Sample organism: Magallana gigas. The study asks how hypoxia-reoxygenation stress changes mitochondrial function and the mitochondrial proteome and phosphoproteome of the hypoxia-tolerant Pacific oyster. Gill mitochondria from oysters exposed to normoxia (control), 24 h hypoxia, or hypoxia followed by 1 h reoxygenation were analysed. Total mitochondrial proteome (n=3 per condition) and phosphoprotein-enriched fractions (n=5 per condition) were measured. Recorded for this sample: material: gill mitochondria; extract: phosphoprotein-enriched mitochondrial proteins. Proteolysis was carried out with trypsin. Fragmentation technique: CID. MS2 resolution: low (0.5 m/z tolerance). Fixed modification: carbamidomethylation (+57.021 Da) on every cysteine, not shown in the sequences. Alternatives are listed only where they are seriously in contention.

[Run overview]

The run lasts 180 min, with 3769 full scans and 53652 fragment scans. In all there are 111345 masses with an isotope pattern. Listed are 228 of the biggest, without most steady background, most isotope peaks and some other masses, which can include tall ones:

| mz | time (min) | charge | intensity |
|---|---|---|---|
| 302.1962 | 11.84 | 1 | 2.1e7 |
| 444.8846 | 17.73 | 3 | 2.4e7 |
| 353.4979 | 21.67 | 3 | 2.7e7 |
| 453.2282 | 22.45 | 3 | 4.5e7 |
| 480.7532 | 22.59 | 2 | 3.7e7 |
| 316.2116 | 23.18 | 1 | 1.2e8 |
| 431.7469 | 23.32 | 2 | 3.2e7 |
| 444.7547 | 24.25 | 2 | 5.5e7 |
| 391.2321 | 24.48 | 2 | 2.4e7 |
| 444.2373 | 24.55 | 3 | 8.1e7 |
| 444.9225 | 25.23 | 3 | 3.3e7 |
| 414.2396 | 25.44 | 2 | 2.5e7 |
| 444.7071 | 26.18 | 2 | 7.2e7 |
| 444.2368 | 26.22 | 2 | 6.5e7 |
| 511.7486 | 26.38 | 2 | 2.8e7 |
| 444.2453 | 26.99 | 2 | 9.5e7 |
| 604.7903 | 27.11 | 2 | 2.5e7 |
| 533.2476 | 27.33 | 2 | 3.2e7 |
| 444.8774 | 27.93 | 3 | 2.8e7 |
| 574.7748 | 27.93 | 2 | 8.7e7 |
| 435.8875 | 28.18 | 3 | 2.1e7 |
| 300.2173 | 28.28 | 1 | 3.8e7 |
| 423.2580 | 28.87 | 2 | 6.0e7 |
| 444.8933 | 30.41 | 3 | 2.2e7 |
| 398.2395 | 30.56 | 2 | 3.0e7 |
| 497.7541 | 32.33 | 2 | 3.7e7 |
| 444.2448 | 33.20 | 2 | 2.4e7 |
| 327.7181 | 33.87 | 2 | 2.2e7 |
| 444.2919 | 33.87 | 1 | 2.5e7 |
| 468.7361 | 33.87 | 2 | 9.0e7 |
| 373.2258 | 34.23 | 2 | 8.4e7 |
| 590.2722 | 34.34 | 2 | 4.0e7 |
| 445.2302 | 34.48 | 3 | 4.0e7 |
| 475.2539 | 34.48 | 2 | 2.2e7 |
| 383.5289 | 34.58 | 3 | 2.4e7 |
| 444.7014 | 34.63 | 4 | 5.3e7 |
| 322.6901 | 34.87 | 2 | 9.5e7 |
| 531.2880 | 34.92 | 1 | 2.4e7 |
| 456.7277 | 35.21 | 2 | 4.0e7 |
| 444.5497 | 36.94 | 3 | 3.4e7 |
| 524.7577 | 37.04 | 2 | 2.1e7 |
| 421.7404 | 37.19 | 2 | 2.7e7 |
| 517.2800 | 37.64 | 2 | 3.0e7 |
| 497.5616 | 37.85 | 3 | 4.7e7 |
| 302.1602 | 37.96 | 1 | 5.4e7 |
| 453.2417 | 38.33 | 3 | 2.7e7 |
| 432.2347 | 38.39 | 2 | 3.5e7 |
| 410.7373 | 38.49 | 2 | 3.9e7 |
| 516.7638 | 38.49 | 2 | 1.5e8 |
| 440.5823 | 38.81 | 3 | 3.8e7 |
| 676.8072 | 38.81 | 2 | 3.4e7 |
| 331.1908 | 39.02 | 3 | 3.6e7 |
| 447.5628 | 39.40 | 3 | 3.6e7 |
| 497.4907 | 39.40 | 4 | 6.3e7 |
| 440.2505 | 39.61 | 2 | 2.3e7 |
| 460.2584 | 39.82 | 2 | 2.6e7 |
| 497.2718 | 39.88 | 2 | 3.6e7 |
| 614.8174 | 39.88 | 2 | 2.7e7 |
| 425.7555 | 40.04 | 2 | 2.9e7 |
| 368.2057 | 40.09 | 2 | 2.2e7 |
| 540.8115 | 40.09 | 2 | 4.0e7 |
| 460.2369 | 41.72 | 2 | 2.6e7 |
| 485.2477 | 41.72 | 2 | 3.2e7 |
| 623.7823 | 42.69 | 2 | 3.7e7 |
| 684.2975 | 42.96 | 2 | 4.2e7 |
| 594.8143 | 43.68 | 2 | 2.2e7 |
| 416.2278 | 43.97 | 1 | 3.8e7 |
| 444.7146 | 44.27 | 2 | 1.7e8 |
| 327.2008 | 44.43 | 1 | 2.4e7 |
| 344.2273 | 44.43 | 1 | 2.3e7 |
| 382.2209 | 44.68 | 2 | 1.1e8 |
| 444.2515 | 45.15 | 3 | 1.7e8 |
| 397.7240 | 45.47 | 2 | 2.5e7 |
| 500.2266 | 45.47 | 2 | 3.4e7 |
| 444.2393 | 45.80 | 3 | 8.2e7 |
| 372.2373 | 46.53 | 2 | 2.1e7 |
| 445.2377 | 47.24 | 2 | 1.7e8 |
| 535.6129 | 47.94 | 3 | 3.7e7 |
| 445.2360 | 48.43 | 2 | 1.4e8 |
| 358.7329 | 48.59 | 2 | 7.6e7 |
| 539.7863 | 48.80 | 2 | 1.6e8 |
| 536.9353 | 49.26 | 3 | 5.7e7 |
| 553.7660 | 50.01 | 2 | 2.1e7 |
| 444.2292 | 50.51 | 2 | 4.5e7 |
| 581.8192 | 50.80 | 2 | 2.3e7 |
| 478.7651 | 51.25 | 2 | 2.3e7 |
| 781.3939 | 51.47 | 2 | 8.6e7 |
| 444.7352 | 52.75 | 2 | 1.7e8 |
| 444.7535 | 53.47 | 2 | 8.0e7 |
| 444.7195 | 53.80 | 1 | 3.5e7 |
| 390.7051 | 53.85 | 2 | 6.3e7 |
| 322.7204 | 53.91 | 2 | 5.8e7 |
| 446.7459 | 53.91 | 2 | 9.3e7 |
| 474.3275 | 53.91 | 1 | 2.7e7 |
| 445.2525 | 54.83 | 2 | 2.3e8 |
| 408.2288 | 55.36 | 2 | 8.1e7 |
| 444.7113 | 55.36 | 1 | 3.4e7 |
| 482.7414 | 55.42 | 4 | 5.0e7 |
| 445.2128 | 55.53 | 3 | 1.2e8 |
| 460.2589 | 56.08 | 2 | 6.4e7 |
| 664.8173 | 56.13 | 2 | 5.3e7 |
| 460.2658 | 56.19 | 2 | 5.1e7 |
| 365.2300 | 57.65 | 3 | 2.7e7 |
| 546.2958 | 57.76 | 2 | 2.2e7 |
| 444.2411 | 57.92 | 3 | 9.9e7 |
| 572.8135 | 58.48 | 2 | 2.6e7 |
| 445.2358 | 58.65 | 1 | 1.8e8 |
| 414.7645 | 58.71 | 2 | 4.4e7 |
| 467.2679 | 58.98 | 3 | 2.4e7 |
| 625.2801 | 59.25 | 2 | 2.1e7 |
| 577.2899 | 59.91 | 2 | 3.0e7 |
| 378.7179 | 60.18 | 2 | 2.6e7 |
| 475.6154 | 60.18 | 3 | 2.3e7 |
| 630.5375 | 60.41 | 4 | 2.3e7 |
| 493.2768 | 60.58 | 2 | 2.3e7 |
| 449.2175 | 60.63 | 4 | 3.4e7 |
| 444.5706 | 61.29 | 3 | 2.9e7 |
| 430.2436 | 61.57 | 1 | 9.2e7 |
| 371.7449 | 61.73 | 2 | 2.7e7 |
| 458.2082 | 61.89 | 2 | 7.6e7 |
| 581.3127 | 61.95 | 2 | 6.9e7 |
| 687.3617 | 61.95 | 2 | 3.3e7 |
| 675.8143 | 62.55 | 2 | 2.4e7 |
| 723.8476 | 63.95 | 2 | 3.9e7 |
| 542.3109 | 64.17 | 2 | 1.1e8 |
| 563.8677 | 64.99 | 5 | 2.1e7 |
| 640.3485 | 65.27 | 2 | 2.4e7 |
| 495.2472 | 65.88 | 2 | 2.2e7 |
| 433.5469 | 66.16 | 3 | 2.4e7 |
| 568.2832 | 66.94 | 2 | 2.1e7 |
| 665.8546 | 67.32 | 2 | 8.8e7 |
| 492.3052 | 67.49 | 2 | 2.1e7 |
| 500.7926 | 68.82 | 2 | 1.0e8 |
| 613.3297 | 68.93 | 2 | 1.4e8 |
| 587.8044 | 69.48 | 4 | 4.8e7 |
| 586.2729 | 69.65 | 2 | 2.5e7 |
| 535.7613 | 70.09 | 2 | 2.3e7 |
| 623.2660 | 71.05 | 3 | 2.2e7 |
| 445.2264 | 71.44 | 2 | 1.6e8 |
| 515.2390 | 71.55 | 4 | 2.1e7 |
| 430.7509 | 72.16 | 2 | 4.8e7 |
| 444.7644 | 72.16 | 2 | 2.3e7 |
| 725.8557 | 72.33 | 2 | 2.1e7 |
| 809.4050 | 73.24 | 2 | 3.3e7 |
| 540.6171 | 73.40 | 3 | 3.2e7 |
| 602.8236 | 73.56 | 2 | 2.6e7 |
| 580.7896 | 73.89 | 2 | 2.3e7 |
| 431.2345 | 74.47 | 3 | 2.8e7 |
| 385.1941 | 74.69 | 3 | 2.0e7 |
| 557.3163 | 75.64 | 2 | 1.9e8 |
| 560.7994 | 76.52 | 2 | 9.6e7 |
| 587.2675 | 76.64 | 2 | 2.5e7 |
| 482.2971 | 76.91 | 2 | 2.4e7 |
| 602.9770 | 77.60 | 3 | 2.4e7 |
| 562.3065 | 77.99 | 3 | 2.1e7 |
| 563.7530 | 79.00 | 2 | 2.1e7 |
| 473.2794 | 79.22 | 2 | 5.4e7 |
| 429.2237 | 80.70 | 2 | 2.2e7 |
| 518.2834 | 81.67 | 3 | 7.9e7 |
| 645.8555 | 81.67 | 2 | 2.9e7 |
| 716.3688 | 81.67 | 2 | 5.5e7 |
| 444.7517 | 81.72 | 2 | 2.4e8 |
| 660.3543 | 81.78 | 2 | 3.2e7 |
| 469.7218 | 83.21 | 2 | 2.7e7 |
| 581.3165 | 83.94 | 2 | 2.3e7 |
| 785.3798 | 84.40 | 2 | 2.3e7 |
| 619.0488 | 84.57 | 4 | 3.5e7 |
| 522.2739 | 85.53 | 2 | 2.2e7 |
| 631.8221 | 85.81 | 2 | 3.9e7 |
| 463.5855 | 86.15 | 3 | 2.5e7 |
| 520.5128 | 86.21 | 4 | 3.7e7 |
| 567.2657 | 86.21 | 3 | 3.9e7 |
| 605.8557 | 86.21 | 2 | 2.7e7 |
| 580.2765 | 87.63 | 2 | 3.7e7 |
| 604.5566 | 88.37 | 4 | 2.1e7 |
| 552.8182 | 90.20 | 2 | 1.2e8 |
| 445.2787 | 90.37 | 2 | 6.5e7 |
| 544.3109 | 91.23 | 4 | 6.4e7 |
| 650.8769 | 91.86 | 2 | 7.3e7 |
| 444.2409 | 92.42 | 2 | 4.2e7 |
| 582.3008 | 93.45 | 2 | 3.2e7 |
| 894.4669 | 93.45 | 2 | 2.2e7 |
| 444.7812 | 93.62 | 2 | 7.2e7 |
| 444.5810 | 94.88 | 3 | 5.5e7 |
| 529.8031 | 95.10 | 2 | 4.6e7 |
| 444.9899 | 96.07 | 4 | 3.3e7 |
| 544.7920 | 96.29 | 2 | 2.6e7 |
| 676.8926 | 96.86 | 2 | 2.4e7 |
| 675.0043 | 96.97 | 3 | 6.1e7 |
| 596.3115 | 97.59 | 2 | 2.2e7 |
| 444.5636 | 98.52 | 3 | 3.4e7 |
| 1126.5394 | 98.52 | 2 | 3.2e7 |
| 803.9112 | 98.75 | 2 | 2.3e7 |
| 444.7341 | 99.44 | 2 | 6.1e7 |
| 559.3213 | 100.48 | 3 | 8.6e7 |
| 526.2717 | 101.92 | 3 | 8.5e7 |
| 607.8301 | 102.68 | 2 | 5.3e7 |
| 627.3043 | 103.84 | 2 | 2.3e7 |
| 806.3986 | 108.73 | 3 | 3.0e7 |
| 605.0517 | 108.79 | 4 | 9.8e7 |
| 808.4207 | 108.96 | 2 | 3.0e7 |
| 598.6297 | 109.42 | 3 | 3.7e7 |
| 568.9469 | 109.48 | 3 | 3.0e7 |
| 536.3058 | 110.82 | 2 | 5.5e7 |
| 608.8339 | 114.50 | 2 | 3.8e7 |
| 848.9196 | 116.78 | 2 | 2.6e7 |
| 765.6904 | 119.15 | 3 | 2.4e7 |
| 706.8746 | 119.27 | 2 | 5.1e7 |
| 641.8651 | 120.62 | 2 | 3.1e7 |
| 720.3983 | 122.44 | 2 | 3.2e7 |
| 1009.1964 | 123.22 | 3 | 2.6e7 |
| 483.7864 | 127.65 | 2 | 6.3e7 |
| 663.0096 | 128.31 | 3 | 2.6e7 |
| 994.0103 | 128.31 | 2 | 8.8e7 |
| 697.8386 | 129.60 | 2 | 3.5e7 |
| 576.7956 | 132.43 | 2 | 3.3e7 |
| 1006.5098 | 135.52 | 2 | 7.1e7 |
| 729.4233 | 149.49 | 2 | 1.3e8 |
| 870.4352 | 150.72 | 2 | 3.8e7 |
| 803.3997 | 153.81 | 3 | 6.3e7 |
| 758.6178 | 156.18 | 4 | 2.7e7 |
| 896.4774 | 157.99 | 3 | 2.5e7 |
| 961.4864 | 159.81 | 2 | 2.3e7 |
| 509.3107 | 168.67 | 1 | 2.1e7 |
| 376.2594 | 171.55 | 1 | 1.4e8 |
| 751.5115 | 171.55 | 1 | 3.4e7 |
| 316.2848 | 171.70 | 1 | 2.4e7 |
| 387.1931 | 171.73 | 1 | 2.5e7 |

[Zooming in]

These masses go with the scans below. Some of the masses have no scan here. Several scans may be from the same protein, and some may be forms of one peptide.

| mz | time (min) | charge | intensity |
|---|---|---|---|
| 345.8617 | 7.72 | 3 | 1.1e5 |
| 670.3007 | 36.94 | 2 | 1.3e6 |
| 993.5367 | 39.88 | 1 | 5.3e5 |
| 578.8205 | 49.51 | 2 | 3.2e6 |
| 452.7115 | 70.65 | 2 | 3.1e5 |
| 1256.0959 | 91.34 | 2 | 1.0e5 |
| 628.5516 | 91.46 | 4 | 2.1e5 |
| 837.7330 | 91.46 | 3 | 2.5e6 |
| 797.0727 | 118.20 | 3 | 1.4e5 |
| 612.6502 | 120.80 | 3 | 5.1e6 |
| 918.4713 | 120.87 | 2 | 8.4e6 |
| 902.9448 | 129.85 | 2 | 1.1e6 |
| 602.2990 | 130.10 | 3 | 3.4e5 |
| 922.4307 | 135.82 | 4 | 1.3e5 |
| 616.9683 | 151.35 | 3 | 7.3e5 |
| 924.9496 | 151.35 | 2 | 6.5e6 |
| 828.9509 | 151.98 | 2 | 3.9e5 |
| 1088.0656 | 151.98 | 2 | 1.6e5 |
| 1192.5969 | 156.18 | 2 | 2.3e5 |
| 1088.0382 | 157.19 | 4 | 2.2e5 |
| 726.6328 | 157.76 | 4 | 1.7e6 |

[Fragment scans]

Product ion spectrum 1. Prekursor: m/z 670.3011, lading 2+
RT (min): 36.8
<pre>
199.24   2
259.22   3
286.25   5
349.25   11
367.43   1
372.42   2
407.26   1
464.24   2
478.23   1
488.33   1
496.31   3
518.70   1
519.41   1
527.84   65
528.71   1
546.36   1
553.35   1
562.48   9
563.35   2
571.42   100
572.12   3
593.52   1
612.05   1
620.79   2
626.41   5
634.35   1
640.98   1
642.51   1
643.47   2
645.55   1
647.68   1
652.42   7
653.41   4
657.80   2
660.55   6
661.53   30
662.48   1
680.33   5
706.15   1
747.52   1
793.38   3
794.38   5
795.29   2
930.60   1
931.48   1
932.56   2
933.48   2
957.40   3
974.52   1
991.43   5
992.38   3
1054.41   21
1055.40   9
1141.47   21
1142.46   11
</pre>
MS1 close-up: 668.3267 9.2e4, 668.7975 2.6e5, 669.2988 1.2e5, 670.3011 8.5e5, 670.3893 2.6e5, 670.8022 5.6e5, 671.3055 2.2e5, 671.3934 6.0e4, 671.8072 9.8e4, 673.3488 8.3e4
Candidate: VVSPYNSEDCR(me) (85%)
From: Pyruvate dehydrogenase E1 component subunit beta (A0A8W8LUK7, Magallana gigas)
Assignments:
ion	m/z
b(3)	286.25
y(2)	349.25
y(8) 2+	527.84
y(9)-H2O 2+	562.48
y(9) 2+	571.42
b(6)	660.55
prec-H2O 2+	661.53
y(5)	680.33
y(6)	794.38
y(6) isotope	795.29
y(7)	957.40
b(9)	991.43
b(9) isotope	992.38
y(8)	1054.41
y(8) isotope	1055.40
y(9)	1141.47
y(9) isotope	1142.46

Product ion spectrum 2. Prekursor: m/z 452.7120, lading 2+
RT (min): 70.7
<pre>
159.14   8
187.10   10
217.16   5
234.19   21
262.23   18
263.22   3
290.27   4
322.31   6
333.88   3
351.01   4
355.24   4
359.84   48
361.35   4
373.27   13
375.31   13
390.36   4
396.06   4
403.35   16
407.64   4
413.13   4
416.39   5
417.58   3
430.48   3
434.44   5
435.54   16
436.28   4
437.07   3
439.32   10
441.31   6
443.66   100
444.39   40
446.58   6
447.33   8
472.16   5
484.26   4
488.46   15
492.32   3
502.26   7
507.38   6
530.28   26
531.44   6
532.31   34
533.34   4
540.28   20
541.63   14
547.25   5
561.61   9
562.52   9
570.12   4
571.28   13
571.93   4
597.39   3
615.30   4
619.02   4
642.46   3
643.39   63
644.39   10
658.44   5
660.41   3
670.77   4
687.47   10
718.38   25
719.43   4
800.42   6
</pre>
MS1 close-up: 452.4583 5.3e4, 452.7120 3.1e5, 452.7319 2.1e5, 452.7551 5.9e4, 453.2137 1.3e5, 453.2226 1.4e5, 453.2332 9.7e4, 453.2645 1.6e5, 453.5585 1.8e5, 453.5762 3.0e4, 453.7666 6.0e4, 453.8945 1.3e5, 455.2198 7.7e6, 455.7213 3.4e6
Candidate: DAWEIDR (50%)
From: Tyrosine-protein kinase (A0A8W8LFJ1, Magallana gigas), if the peptide is right
Assignments:
ion	m/z
b(2)	187.10
y(2)	290.27
b(3)-H2O	355.24
y(5) 2+	359.84
b(3)	373.27
y(3)	403.35
prec-H2O 2+	443.66
b(4)-H2O	484.26
b(4)	502.26
y(4)	532.31
y(4) isotope	533.34
b(5)-H2O	597.39
b(5)	615.30
y(5)	718.38
y(5) isotope	719.43

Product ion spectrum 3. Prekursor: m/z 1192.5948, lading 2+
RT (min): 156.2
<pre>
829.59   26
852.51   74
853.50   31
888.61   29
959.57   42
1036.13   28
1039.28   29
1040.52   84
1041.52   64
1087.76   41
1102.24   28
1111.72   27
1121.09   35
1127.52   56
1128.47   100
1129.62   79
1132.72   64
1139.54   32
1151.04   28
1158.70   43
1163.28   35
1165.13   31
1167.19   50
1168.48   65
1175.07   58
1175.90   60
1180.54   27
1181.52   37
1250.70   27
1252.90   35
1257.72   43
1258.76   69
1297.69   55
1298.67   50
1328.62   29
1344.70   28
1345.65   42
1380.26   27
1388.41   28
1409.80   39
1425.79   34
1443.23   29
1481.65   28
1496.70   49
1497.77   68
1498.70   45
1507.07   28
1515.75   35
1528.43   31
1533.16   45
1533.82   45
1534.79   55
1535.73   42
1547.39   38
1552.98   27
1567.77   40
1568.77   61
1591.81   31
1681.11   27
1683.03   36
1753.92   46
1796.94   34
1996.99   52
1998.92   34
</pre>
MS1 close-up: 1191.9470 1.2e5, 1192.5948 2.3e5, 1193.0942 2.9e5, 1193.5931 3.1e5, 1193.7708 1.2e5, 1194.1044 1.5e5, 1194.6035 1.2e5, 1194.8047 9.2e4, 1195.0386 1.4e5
Candidate: FTQLVDIAAQVASGMGYLEENK (90%)
From: Tyrosine-protein kinase (A0A8W8LFJ1, Magallana gigas)
Assignments:
ion	m/z
y(7)	852.51
y(7) isotope	853.50
b(8)	888.61
b(9)	959.57
y(9)	1040.52
y(9) isotope	1041.52
b(10)	1087.76
y(10)	1127.52
y(11)-H2O	1180.54
b(12)	1257.72
y(12)	1297.69
y(12) isotope	1298.67
b(13)	1344.70
y(13)	1425.79
y(14)	1496.70
y(15)	1567.77

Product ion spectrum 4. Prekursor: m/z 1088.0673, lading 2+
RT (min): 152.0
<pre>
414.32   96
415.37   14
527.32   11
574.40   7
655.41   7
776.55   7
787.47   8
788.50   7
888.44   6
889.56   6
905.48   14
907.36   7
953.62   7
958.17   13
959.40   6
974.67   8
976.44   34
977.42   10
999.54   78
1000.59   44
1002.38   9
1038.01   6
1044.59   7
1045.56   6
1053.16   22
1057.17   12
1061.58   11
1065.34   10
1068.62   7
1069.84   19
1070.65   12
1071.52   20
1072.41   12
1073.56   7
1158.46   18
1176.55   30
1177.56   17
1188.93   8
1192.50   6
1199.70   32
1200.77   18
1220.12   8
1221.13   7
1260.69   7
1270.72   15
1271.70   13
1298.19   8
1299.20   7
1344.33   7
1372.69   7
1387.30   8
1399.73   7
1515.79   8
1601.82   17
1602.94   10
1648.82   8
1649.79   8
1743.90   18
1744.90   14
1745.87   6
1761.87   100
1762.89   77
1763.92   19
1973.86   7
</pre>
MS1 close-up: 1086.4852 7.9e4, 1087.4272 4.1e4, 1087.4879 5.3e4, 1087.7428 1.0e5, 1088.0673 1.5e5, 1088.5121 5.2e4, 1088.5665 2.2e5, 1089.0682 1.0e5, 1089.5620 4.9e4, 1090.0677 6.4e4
Candidate: SPFEISDEALSPDFLIPIGK (90%)
From: Pyruvate dehydrogenase E1 component subunit beta (A0A8W8LUK7, Magallana gigas)
Assignments:
ion	m/z
y(4)	414.32
y(4) isotope	415.37
y(5)	527.32
b(5)	574.40
b(7)	776.55
y(7)	787.47
b(8)-NH3	888.44
b(8)	905.48
b(9)	976.44
b(9) isotope	977.42
y(9)	999.54
y(9) isotope	1000.59
y(19) 2+	1044.59
a(10)	1061.58
y(10)-H2O	1068.62
b(10)-H2O	1071.52
b(10)-H2O isotope	1072.41
b(11)-H2O	1158.46
b(11)	1176.55
b(11) isotope	1177.56
y(11)	1199.70
y(11) isotope	1200.77
y(12)	1270.72
y(12) isotope	1271.70
y(13)	1399.73
y(15)	1601.82
y(15) isotope	1602.94
b(15)	1648.82
b(15) isotope	1649.79
b(16)-H2O	1743.90
b(16)-H2O isotope	1744.90
b(16)	1761.87
b(16) isotope	1762.89

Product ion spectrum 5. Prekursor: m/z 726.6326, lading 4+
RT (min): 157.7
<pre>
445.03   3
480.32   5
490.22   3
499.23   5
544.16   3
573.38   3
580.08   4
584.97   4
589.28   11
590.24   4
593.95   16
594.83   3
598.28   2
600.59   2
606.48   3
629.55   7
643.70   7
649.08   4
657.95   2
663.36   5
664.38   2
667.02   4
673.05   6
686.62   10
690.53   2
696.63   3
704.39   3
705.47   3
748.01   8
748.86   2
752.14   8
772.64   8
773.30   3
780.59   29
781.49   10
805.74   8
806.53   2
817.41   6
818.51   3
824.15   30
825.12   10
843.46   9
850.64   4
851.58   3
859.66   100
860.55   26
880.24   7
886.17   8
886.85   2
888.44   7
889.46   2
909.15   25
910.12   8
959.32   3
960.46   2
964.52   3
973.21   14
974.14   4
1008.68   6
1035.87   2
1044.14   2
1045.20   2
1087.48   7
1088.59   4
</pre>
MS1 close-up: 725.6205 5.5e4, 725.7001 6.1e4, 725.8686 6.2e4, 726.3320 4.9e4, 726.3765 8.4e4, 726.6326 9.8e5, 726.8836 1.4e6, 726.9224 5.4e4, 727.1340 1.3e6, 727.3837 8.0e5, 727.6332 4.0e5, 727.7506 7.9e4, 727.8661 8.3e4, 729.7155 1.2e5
Candidate: FTQLVDIAAQVASGMGYLEENKLIHR (99%)
From: Tyrosine-protein kinase (A0A8W8LFJ1, Magallana gigas)
Assignments:
ion	m/z
b(4)	490.22
b(5)	589.28
b(5) isotope	590.24
b(11) 2+	593.95
y(11) 2+	686.62
b(6)	704.39
y(13) 2+ or y(6)	780.59
y(22) 3+	805.74
b(7)	817.41
b(7) isotope	818.51
y(14) 2+	824.15
y(23) 3+	843.46
y(15) 2+	859.66
b(8)	888.44
b(8) isotope	889.46
y(16) 2+	909.15
y(17) 2+	973.21
y(19) 2+	1044.14
b(10)	1087.48
b(10) isotope	1088.59

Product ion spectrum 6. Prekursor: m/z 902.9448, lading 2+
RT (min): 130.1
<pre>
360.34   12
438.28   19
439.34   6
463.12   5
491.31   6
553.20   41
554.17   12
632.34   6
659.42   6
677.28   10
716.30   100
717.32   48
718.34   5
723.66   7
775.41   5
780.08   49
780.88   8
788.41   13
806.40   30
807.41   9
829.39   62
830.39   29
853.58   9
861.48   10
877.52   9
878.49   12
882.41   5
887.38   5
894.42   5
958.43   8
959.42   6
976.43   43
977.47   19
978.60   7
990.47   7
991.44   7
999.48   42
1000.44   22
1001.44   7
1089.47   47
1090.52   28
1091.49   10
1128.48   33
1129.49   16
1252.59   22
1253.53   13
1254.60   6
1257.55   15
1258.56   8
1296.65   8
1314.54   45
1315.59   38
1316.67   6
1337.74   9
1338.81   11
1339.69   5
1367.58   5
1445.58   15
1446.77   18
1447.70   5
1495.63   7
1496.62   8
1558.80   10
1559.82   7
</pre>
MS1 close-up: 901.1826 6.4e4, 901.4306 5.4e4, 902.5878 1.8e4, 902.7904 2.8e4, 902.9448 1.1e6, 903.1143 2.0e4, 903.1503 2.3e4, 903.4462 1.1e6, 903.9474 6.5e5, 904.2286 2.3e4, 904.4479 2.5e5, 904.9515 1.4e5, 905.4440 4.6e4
Candidate: VFLMGEEVALYDGAYK (99%)
From: Pyruvate dehydrogenase E1 component subunit beta (A0A8W8LUK7, Magallana gigas)
Assignments:
ion	m/z
b(3)	360.34
y(4)	438.28
y(4) isotope	439.34
a(4)	463.12
b(4)	491.31
y(5)	553.20
y(5) isotope	554.17
b(6)-H2O	659.42
b(6)	677.28
y(6)	716.30
y(6) isotope	717.32
y(14) 2+	780.08
b(7)-H2O	788.41
b(7)	806.40
b(7) isotope	807.41
y(7)	829.39
y(7) isotope	830.39
y(15) 2+	853.58
y(8)-H2O	882.41
b(8)-H2O	887.38
b(9)-H2O	958.43
b(9)	976.43
b(9) isotope	977.47
y(9)	999.48
y(9) isotope	1000.44
b(10)	1089.47
b(10) isotope	1090.52
y(10)	1128.48
y(10) isotope	1129.49
b(11)	1252.59
b(11) isotope	1253.53
y(11)	1257.55
y(11) isotope	1258.56
y(12)-H2O	1296.65
y(12)	1314.54
y(12) isotope	1315.59
b(12)	1367.58
y(13)	1445.58
b(14)	1495.63
b(14) isotope	1496.62
y(14)	1558.80
y(14) isotope	1559.82

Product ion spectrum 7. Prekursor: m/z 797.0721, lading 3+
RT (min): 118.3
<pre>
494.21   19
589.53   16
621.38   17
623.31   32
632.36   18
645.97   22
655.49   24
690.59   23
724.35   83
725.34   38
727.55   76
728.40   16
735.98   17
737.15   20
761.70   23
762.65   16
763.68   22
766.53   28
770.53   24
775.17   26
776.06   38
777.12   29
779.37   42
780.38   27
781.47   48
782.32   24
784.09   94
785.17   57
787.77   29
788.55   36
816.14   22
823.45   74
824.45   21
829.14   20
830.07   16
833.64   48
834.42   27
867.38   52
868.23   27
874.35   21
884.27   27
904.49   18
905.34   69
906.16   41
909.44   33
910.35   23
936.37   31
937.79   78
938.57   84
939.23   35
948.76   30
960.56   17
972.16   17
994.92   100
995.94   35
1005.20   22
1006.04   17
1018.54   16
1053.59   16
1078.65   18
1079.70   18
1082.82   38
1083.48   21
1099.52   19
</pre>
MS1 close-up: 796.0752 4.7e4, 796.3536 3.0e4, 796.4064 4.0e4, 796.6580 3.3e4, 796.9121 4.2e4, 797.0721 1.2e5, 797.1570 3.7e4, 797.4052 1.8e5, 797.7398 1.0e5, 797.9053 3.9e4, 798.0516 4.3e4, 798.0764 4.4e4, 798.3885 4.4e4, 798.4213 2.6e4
Candidate: LYAVCTDKEPIYIVTELM(ox)SK (99%)
From: Tyrosine-protein kinase (A0A8W8LFJ1, Magallana gigas)
Assignments:
ion	m/z
y(4)	494.21
b(10) 2+	589.53
y(5)	623.31
b(11) 2+	645.97
y(11) 2+	655.49
y(6)	724.35
y(6) isotope	725.34
b(12) 2+	727.55
y(13) 2+ or b(13) 2+	784.09
y(7)	823.45
y(7) isotope	824.45
b(14) 2+	833.64
y(8)	936.37
b(16) 2+	948.76
y(16) 2+	972.16
b(17) 2+	1005.20
b(18) 2+	1078.65
y(9)	1099.52

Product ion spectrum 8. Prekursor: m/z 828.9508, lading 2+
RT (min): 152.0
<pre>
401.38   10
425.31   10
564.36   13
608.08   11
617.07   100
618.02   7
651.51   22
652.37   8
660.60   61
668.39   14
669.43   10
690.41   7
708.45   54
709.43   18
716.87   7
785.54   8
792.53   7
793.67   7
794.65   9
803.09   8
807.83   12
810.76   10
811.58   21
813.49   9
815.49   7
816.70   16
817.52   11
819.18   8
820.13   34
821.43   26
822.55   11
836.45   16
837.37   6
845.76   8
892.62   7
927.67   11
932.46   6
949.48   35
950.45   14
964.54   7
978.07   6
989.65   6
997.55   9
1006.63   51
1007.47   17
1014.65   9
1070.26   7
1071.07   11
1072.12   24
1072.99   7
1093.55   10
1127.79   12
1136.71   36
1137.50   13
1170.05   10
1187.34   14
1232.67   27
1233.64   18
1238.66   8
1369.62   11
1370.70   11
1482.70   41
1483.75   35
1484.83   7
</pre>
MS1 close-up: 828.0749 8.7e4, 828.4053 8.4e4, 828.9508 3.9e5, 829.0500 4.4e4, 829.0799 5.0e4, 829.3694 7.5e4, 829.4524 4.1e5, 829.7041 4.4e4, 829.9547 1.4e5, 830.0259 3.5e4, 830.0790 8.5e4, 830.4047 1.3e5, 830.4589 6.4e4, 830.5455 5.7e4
Candidate: (pyro)-QLLSPENALGSYLIR (99%)
From: Tyrosine-protein kinase (A0A8W8LFJ1, Magallana gigas)
Assignments:
ion	m/z
y(3)	401.38
b(4)	425.31
y(4)	564.36
y(11) 2+	617.07
y(5) or b(6)	651.51
y(12) 2+	660.60
y(6)-H2O	690.41
y(6)	708.45
y(6) isotope	709.43
y(13) 2+	716.87
prec-H2O 2+	820.13
y(7)	821.43
y(7) isotope	822.55
b(8)	836.45
b(8) isotope	837.37
y(8)	892.62
b(9)-NH3	932.46
b(9)	949.48
b(9) isotope	950.45
y(9)	1006.63
y(9) isotope	1007.47
b(11)	1093.55
y(11)	1232.67
y(11) isotope	1233.64
b(12)-H2O	1238.66
b(13)	1369.62
b(13) isotope	1370.70
b(14)	1482.70
b(14) isotope	1483.75

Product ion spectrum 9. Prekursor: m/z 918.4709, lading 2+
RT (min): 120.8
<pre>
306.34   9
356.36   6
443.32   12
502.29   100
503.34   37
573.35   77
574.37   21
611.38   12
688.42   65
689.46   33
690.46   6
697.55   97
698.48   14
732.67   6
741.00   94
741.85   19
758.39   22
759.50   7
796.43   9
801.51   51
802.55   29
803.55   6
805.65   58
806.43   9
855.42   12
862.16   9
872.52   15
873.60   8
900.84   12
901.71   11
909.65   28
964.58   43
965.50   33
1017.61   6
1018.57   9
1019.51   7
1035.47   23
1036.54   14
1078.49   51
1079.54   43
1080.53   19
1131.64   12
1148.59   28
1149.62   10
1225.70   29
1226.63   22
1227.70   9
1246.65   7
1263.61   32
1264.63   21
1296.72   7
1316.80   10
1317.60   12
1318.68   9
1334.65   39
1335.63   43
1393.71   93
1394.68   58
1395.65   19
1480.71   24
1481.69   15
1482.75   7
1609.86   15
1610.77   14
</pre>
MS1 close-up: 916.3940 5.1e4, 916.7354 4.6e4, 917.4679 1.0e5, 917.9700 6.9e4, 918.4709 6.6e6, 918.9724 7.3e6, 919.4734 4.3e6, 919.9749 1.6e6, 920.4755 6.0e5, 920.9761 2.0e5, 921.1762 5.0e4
Candidate: IIESPAFNYLDAPVMR (99%)
From: Pyruvate dehydrogenase E1 component subunit beta (A0A8W8LUK7, Magallana gigas)
Assignments:
ion	m/z
b(3)	356.36
b(4)	443.32
y(4)	502.29
y(4) isotope	503.34
y(5)	573.35
y(5) isotope	574.37
b(6)	611.38
y(6)	688.42
y(6) isotope	689.46
y(12) 2+	697.55
y(13) 2+	741.00
b(7)	758.39
b(7) isotope	759.50
y(14)-H2O 2+	796.43
y(7)	801.51
y(7) isotope	802.55
y(14) 2+	805.65
b(8)-NH3	855.42
y(15) 2+	862.16
b(8)	872.52
b(8) isotope	873.60
prec-H2O 2+	909.65
y(8)	964.58
y(8) isotope	965.50
b(9)-H2O	1017.61
b(9)-NH3	1018.57
b(9)-NH3 isotope	1019.51
b(9)	1035.47
b(9) isotope	1036.54
y(9)	1078.49
y(9) isotope	1079.54
b(10)-NH3	1131.64
b(10)	1148.59
b(10) isotope	1149.62
y(10)	1225.70
y(10) isotope	1226.63
b(11)-NH3	1246.65
b(11)	1263.61
b(11) isotope	1264.63
y(11)	1296.72
b(12)-NH3	1317.60
b(12)-NH3 isotope	1318.68
b(12)	1334.65
y(12)	1393.71
y(12) isotope	1394.68
y(13)	1480.71
y(13) isotope	1481.69
y(14)	1609.86
y(14) isotope	1610.77

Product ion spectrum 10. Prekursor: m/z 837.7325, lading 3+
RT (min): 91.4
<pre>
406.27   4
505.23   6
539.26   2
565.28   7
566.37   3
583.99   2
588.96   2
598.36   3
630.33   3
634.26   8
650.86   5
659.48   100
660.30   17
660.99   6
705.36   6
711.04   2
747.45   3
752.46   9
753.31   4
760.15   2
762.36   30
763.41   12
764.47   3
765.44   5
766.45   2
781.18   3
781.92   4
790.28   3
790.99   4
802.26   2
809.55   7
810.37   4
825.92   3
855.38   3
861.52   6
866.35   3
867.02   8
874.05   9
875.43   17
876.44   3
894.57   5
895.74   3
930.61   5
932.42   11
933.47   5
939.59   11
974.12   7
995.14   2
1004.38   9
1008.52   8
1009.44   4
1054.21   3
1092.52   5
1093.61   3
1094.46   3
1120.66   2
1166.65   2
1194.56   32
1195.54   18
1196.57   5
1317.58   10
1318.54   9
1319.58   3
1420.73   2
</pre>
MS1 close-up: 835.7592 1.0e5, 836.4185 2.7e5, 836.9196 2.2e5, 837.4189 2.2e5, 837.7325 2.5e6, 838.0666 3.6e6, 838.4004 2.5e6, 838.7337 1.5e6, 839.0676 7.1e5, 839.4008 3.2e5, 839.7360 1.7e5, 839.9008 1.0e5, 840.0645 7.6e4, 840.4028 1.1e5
Candidate: TNHLVTVEGGWPQCGIGAEVCAR (99%)
From: Pyruvate dehydrogenase E1 component subunit beta (A0A8W8LUK7, Magallana gigas)
Assignments:
ion	m/z
y(3)	406.27
y(4)	505.23
b(5)	565.28
b(5) isotope	566.37
y(5)	634.26
y(12) 2+	659.48
y(6)	705.36
b(7)-H2O	747.45
y(13) 2+	752.46
y(7)	762.36
y(7) isotope	763.41
b(7)	765.44
b(7) isotope	766.45
b(14) 2+	790.28
y(15) 2+	809.55
y(16) 2+	874.05
y(8)	875.43
b(8)	894.57
b(8) isotope	895.74
y(9)	932.42
b(18) 2+	939.59
y(18) 2+	974.12
b(19) 2+	1004.38
b(10)	1008.52
b(10) isotope	1009.44
y(10)	1092.52
y(10) isotope	1093.61
b(11)	1194.56
b(11) isotope	1195.54
y(12)	1317.58
y(12) isotope	1318.54

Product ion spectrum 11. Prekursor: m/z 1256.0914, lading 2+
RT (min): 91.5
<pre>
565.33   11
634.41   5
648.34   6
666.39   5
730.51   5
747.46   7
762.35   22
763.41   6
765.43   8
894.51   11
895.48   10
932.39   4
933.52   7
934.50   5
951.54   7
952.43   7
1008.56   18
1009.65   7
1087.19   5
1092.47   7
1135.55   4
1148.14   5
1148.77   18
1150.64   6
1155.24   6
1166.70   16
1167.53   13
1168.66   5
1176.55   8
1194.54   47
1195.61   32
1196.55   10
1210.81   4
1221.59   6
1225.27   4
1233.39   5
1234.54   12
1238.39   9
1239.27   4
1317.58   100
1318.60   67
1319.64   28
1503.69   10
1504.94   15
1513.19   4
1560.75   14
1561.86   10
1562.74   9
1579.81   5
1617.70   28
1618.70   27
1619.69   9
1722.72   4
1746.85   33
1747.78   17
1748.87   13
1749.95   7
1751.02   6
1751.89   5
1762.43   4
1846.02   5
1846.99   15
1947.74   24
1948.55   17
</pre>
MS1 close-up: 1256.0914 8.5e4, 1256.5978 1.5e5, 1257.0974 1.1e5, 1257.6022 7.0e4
The same neutral mass as scan 10, at another charge and at about the same time. Shared peaks include that scan's b(8), b(10), b(11), y(5), y(7), y(9), y(10) and y(12).
Candidate: TNHLVTVEGGWPQCGIGAEVCAR (99%)
From: Pyruvate dehydrogenase E1 component subunit beta (A0A8W8LUK7, Magallana gigas)
Assignments:
ion	m/z
b(5)	565.33
y(5)	634.41
b(6)-H2O	648.34
b(6)	666.39
b(7)-H2O	747.46
y(7)	762.35
y(7) isotope	763.41
b(7)	765.43
b(8)	894.51
y(9)	932.39
b(9)-H2O	933.52
b(9)	951.54
b(10)	1008.56
b(10) isotope	1009.65
y(10)	1092.47
y(21) 2+	1148.77
b(11)-H2O	1176.55
b(11)	1194.54
b(11) isotope	1195.61
y(12)	1317.58
y(12) isotope	1318.60
y(13)	1503.69
y(14)	1560.75
y(14) isotope	1561.86
b(14)	1579.81
y(15)	1617.70
y(15) isotope	1618.70
y(16)	1746.85
y(16) isotope	1747.78

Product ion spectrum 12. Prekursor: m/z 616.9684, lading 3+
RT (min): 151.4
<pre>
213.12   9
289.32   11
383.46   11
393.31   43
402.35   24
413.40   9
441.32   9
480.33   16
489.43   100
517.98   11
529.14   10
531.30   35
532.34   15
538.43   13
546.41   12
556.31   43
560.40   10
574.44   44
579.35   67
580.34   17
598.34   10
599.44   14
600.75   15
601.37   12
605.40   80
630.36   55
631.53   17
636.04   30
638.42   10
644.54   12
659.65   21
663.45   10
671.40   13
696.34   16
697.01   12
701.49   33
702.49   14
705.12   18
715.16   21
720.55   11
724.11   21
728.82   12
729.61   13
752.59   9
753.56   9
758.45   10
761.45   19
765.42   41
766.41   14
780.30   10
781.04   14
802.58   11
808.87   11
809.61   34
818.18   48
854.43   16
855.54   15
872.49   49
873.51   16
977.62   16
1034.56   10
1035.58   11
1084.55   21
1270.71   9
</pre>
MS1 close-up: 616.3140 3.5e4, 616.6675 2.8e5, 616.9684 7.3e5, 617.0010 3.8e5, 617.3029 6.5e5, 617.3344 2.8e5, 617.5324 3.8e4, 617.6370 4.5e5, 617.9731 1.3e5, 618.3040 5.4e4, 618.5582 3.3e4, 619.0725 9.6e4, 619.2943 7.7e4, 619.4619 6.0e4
Candidate: LTLLDDSNPDWWFAR (99%)
From: Tyrosine-protein kinase (A0A8W8LFJ1, Magallana gigas)
Assignments:
ion	m/z
y(5) 2+	383.46
y(3)	393.31
b(4)	441.32
y(7) 2+	489.43
y(8) 2+	546.41
b(5)	556.31
y(4)	579.35
y(4) isotope	580.34
b(11) 2+	636.04
y(10)-H2O 2+	638.42
b(6)	671.40
y(11) 2+	705.12
b(12) 2+	728.82
b(7)	758.45
y(12) 2+	761.45
y(5)	765.42
y(5) isotope	766.41
b(13) 2+	802.58
y(13) 2+	818.18
b(8)-H2O	854.43
b(8)	872.49
b(8) isotope	873.51
y(7)	977.62
b(10)	1084.55
b(11)	1270.71

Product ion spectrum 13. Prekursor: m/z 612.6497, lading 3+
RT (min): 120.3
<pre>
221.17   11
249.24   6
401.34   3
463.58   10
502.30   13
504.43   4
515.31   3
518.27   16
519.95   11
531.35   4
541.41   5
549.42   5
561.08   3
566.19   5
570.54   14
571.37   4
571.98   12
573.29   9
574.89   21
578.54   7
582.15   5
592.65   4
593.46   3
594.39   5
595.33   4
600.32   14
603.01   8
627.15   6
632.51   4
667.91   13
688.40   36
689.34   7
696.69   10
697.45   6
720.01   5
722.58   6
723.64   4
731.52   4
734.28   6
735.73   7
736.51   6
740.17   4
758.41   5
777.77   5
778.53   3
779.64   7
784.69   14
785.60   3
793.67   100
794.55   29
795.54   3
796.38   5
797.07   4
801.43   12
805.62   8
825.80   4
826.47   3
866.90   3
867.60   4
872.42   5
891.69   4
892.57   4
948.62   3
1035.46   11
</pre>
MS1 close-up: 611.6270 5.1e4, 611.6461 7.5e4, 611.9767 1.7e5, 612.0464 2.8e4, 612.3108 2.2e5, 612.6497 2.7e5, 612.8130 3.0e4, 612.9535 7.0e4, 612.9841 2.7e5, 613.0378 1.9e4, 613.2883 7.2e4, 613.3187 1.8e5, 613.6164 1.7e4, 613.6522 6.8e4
The same neutral mass as scan 9, in a different charge state and at about the same time. Shared peaks include scan 9's b(7), b(8), b(9), y(4), y(5), y(6) and y(7).
Candidate: IIESPAFNYLDAPVMR (99%)
From: Pyruvate dehydrogenase E1 component subunit beta (A0A8W8LUK7, Magallana gigas)
Assignments:
ion	m/z
y(4)	502.30
b(9) 2+	518.27
y(5)	573.29
b(10) 2+	574.89
b(12) 2+	667.91
y(6)	688.40
y(6) isotope	689.34
b(7)	758.41
y(7)	801.43
b(8)	872.42
b(9)	1035.46

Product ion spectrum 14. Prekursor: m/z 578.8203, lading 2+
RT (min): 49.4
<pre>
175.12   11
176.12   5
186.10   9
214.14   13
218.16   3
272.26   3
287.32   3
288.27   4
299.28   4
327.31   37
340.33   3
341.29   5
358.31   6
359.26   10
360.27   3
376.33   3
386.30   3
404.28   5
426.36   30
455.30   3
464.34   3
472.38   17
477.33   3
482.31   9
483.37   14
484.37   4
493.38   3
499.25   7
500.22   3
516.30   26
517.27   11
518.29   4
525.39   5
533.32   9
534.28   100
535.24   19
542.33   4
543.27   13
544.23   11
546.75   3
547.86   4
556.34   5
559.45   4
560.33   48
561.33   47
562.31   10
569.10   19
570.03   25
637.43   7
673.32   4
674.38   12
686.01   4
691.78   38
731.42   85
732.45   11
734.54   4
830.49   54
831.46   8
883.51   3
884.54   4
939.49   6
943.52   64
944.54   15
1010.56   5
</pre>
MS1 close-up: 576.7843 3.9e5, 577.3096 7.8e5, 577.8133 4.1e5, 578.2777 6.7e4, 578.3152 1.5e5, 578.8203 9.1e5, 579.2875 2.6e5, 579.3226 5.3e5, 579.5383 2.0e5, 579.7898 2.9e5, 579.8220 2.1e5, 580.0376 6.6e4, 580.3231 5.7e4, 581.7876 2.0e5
Candidate: NVLVGDNNLAK (50%); alternatively NVLVGDNNIAK (50%)
From: Tyrosine-protein kinase (A0A8W8LFJ1, Magallana gigas)
Assignments (first sequence):
ion	m/z
a(2)	186.10
b(2)	214.14
y(2)	218.16
a(3)	299.28
b(3)	327.31
b(4)	426.36
a(5)	455.30
y(9) 2+	472.38
b(5)	483.37
b(5) isotope	484.37
y(5)-NH3	542.33
y(5)	559.45
prec-H2O 2+	570.03
y(6)	674.38
y(7)	731.42
y(7) isotope	732.45
y(8)	830.49
y(8) isotope	831.46
b(9)	939.49
y(9)	943.52
y(9) isotope	944.54
b(10)	1010.56

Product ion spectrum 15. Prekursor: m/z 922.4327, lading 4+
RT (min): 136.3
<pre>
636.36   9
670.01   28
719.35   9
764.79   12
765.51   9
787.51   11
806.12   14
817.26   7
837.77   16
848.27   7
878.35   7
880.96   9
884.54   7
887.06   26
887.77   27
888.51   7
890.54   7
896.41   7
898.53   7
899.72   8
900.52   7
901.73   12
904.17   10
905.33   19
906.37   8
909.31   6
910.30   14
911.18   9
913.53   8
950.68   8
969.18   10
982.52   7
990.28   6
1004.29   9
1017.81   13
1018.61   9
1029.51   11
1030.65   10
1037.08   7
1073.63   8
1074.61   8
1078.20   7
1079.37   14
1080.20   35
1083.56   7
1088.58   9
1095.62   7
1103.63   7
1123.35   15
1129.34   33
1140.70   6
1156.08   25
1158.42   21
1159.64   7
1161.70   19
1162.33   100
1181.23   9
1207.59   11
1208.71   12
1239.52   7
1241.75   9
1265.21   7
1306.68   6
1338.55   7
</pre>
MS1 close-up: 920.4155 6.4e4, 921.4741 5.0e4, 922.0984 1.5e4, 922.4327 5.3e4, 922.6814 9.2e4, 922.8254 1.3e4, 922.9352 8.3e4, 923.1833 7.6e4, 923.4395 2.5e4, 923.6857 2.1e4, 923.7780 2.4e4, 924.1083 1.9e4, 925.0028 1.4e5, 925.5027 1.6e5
Candidate: KTTSGGDKDEGYVPSNYVATEDTLETYEWFVGK (90%)
From: Tyrosine-protein kinase (A0A8W8LFJ1, Magallana gigas)
Assignments:
ion	m/z
y(5)	636.36
b(13) 2+	670.01
y(6)	765.51
b(25) 3+	887.06
b(9)	890.54
y(8)	1029.51
b(29) 3+	1080.20
b(30) 3+	1129.34
y(9) or b(22) 2+	1158.42
b(31) 3+	1162.33
b(23) 2+	1208.71
b(12)	1239.52
b(24) 2+	1265.21
b(13)	1338.55

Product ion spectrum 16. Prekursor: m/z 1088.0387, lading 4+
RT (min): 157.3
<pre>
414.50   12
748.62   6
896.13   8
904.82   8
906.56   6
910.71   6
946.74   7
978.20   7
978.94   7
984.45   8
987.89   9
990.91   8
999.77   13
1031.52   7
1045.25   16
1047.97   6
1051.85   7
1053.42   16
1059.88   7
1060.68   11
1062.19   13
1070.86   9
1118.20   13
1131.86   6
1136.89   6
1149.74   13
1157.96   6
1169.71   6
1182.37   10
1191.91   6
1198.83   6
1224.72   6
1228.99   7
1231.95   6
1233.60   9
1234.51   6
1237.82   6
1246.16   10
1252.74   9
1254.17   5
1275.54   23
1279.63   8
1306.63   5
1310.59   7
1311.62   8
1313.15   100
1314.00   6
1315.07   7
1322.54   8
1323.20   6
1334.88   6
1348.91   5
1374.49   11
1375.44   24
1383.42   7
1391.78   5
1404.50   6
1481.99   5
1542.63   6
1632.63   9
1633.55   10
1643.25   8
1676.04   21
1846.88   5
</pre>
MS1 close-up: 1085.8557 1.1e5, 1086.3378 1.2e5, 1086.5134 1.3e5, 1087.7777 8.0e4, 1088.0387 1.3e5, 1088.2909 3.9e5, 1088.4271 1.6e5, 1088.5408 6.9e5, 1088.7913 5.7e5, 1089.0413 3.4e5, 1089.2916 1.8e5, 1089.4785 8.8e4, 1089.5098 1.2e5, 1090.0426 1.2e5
Candidate: SAIRDPNPVVCLENEIM(ox)YGSPFEISDEALSPDFLIPIGK (60%)
From: Pyruvate dehydrogenase E1 component subunit beta (A0A8W8LUK7, Magallana gigas), if the peptide is right
Assignments:
ion	m/z
y(4)	414.50
b(16) 2+	904.82
b(17) 2+	978.20
y(9)	999.77
b(18) 2+	1059.88
b(20) 2+	1131.86
y(12)-H2O	1252.74
b(29) 2+	1632.63
b(30) 2+	1676.04

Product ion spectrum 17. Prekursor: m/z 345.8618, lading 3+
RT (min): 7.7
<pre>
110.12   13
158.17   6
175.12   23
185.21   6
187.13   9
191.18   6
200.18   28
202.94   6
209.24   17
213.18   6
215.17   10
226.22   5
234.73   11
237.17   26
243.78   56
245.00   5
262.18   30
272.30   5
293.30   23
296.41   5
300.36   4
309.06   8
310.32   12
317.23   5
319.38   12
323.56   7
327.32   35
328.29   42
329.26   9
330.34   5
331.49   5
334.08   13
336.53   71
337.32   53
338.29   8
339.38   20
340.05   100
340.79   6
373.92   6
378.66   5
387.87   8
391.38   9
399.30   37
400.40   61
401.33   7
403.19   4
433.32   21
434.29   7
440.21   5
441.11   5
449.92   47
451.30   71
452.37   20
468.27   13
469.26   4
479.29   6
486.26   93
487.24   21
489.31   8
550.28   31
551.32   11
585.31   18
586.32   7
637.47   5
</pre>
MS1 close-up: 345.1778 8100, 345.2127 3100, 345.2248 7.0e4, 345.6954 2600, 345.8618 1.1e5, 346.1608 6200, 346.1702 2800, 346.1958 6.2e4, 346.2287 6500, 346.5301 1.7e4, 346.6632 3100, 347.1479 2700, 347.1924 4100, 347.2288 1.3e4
Candidate: HVTLVSHSR (99%)
From: Pyruvate dehydrogenase E1 component subunit beta (A0A8W8LUK7, Magallana gigas)
Assignments:
ion	m/z
immonium H	110.12
y(1)	175.12
y(3) 2+	200.18
a(2)	209.24
b(4) 2+	226.22
b(2)	237.17
y(4) 2+	243.78
y(2)	262.18
y(5) 2+	293.30
b(6)-H2O 2+ or a(3)	310.32
b(6) 2+	319.38
prec-H2O 3+	340.05
b(7) 2+	387.87
y(7)-H2O 2+	391.38
y(3)	399.30
y(7) 2+	400.40
b(4)-H2O	433.32
b(4)-H2O isotope	434.29
y(8) 2+	449.92
b(4)	451.30
b(4) isotope	452.37
y(4)-H2O	468.27
y(4)	486.26
y(4) isotope	487.24
b(5)	550.28
b(5) isotope	551.32
y(5)	585.31
y(5) isotope	586.32
b(6)	637.47

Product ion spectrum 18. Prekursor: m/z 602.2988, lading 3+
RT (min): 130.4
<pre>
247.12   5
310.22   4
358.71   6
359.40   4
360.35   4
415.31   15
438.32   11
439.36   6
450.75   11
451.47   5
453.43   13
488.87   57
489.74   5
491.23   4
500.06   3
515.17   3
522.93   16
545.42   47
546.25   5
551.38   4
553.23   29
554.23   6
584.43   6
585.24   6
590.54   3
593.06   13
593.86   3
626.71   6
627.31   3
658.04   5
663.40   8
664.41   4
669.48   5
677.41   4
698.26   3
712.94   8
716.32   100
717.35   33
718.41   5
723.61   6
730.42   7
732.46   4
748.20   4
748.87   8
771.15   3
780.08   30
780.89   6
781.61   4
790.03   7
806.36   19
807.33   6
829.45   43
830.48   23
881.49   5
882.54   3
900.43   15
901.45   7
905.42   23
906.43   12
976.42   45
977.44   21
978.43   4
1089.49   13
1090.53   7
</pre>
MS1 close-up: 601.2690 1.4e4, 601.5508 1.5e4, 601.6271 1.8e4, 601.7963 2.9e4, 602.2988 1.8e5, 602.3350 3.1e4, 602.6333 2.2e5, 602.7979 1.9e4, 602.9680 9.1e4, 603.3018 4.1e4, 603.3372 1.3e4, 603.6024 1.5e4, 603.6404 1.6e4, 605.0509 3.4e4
Same neutral mass as scan 6, in a different charge state and at about the same time. The peaks in common include that scan's b(7), b(9), b(10), y(4), y(5), y(6), y(7) and y(14) 2+.
Candidate: VFLMGEEVALYDGAYK (99%)
From: Pyruvate dehydrogenase E1 component subunit beta (A0A8W8LUK7, Magallana gigas)
Assignments:
ion	m/z
b(2)	247.12
y(2)	310.22
b(3)	360.35
y(7) 2+	415.31
y(4)	438.32
y(8) 2+	450.75
b(8) 2+	453.43
b(9) 2+	488.87
b(4)	491.23
b(10) 2+	545.42
y(5)	553.23
y(5) isotope	554.23
y(12) 2+	658.04
b(6)	677.41
y(6)-H2O	698.26
b(13) 2+	712.94
y(6)	716.32
y(6) isotope	717.35
y(14) 2+	780.08
b(7)	806.36
b(7) isotope	807.33
y(7)	829.45
y(7) isotope	830.48
y(8)	900.43
y(8) isotope	901.45
b(8)	905.42
b(8) isotope	906.43
b(9)	976.42
b(9) isotope	977.44
b(10)	1089.49
b(10) isotope	1090.53

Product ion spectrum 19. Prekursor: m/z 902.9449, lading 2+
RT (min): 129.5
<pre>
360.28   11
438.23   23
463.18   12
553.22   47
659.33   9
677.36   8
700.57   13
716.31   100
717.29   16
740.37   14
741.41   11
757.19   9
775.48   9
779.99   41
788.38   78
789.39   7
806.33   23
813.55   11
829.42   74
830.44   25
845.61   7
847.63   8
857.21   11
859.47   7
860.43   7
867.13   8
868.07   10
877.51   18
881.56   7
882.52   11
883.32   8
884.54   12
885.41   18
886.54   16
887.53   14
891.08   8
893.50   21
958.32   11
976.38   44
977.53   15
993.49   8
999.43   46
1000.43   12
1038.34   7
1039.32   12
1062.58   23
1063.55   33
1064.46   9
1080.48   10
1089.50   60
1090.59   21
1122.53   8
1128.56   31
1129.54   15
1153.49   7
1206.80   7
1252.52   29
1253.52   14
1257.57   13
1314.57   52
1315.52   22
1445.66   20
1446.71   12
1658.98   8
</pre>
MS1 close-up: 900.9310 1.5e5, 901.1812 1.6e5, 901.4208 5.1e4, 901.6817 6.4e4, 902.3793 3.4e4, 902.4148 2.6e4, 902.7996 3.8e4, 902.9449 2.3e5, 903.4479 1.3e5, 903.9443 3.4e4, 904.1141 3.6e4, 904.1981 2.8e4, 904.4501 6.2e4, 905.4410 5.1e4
The same precursor as scan 6. Recurring here: scan 6's y(6), y(7), y(9), y(10), y(11), y(12), y(13) and y(14) 2+.
Candidate: VFLMGEEVALYDGAYK (99%)
From: Pyruvate dehydrogenase E1 component subunit beta (A0A8W8LUK7, Magallana gigas)
Assignments:
ion	m/z
b(3)	360.28
y(4)	438.23
a(4)	463.18
y(5)	553.22
b(6)-H2O	659.33
b(6)	677.36
y(6)	716.31
y(6) isotope	717.29
y(14) 2+	779.99
b(7)-H2O	788.38
b(7)-H2O isotope	789.39
b(7)	806.33
y(7)	829.42
y(7) isotope	830.44
b(9)	976.38
b(9) isotope	977.53
y(9)	999.43
y(9) isotope	1000.43
b(10)	1089.50
b(10) isotope	1090.59
y(10)	1128.56
y(10) isotope	1129.54
b(11)	1252.52
b(11) isotope	1253.52
y(11)	1257.57
y(12)	1314.57
y(12) isotope	1315.52
y(13)	1445.66
y(13) isotope	1446.71

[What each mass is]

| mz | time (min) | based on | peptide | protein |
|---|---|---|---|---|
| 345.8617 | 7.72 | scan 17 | HVTLVSHSR | Pyruvate dehydrogenase E1 component subunit beta (A0A8W8LUK7) |
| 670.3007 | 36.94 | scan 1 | VVSPYNSEDCR(me) | Pyruvate dehydrogenase E1 component subunit beta (A0A8W8LUK7) |
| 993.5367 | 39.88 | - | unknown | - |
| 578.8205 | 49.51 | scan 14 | NVLVGDNNLAK (I or L uncertain) | Tyrosine-protein kinase (A0A8W8LFJ1) |
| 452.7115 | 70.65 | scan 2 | DAWEIDR (uncertain) | Tyrosine-protein kinase (A0A8W8LFJ1), if the peptide is right |
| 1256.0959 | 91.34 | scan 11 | TNHLVTVEGGWPQCGIGAEVCAR | Pyruvate dehydrogenase E1 component subunit beta (A0A8W8LUK7) |
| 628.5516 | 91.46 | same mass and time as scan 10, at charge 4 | TNHLVTVEGGWPQCGIGAEVCAR | Pyruvate dehydrogenase E1 component subunit beta (A0A8W8LUK7) |
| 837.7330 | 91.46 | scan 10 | TNHLVTVEGGWPQCGIGAEVCAR | Pyruvate dehydrogenase E1 component subunit beta (A0A8W8LUK7) |
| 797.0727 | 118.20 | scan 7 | LYAVCTDKEPIYIVTELM(ox)SK | Tyrosine-protein kinase (A0A8W8LFJ1) |
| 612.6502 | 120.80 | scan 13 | IIESPAFNYLDAPVMR | Pyruvate dehydrogenase E1 component subunit beta (A0A8W8LUK7) |
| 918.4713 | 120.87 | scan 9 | IIESPAFNYLDAPVMR | Pyruvate dehydrogenase E1 component subunit beta (A0A8W8LUK7) |
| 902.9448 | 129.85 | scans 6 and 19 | VFLMGEEVALYDGAYK | Pyruvate dehydrogenase E1 component subunit beta (A0A8W8LUK7) |
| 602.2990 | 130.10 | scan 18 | VFLMGEEVALYDGAYK | Pyruvate dehydrogenase E1 component subunit beta (A0A8W8LUK7) |
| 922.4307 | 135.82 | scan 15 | KTTSGGDKDEGYVPSNYVATEDTLETYEWFVGK | Tyrosine-protein kinase (A0A8W8LFJ1) |
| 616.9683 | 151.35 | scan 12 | LTLLDDSNPDWWFAR | Tyrosine-protein kinase (A0A8W8LFJ1) |
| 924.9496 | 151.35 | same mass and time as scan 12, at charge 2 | LTLLDDSNPDWWFAR | Tyrosine-protein kinase (A0A8W8LFJ1) |
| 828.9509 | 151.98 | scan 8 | (pyro)-QLLSPENALGSYLIR | Tyrosine-protein kinase (A0A8W8LFJ1) |
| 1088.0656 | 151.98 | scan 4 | SPFEISDEALSPDFLIPIGK | Pyruvate dehydrogenase E1 component subunit beta (A0A8W8LUK7) |
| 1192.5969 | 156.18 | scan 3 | FTQLVDIAAQVASGMGYLEENK | Tyrosine-protein kinase (A0A8W8LFJ1) |
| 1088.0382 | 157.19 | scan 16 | SAIRDPNPVVCLENEIM(ox)YGSPFEISDEALSPDFLIPIGK (uncertain) | Pyruvate dehydrogenase E1 component subunit beta (A0A8W8LUK7), if the peptide is right |
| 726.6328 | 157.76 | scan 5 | FTQLVDIAAQVASGMGYLEENKLIHR | Tyrosine-protein kinase (A0A8W8LFJ1) |

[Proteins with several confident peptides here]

- Scans 1, 4, 6, 9, 10, 11, 13, 17, 18 and 19: 6 peptides of Pyruvate dehydrogenase E1 component subunit beta (A0A8W8LUK7, Magallana gigas). These scans cover residues 60-75, 181-191, 215-234, 243-251 and 293-331 of its 367 residues. Scan 16 may belong here too.
- Scans 3, 5, 7, 8, 12, 14 and 15: 7 peptides of Tyrosine-protein kinase (A0A8W8LFJ1, Magallana gigas). These scans cover residues 102-149, 158-172, 322-341, 358-383 and 389-399 of its 531 residues. Scan 2 may belong here too.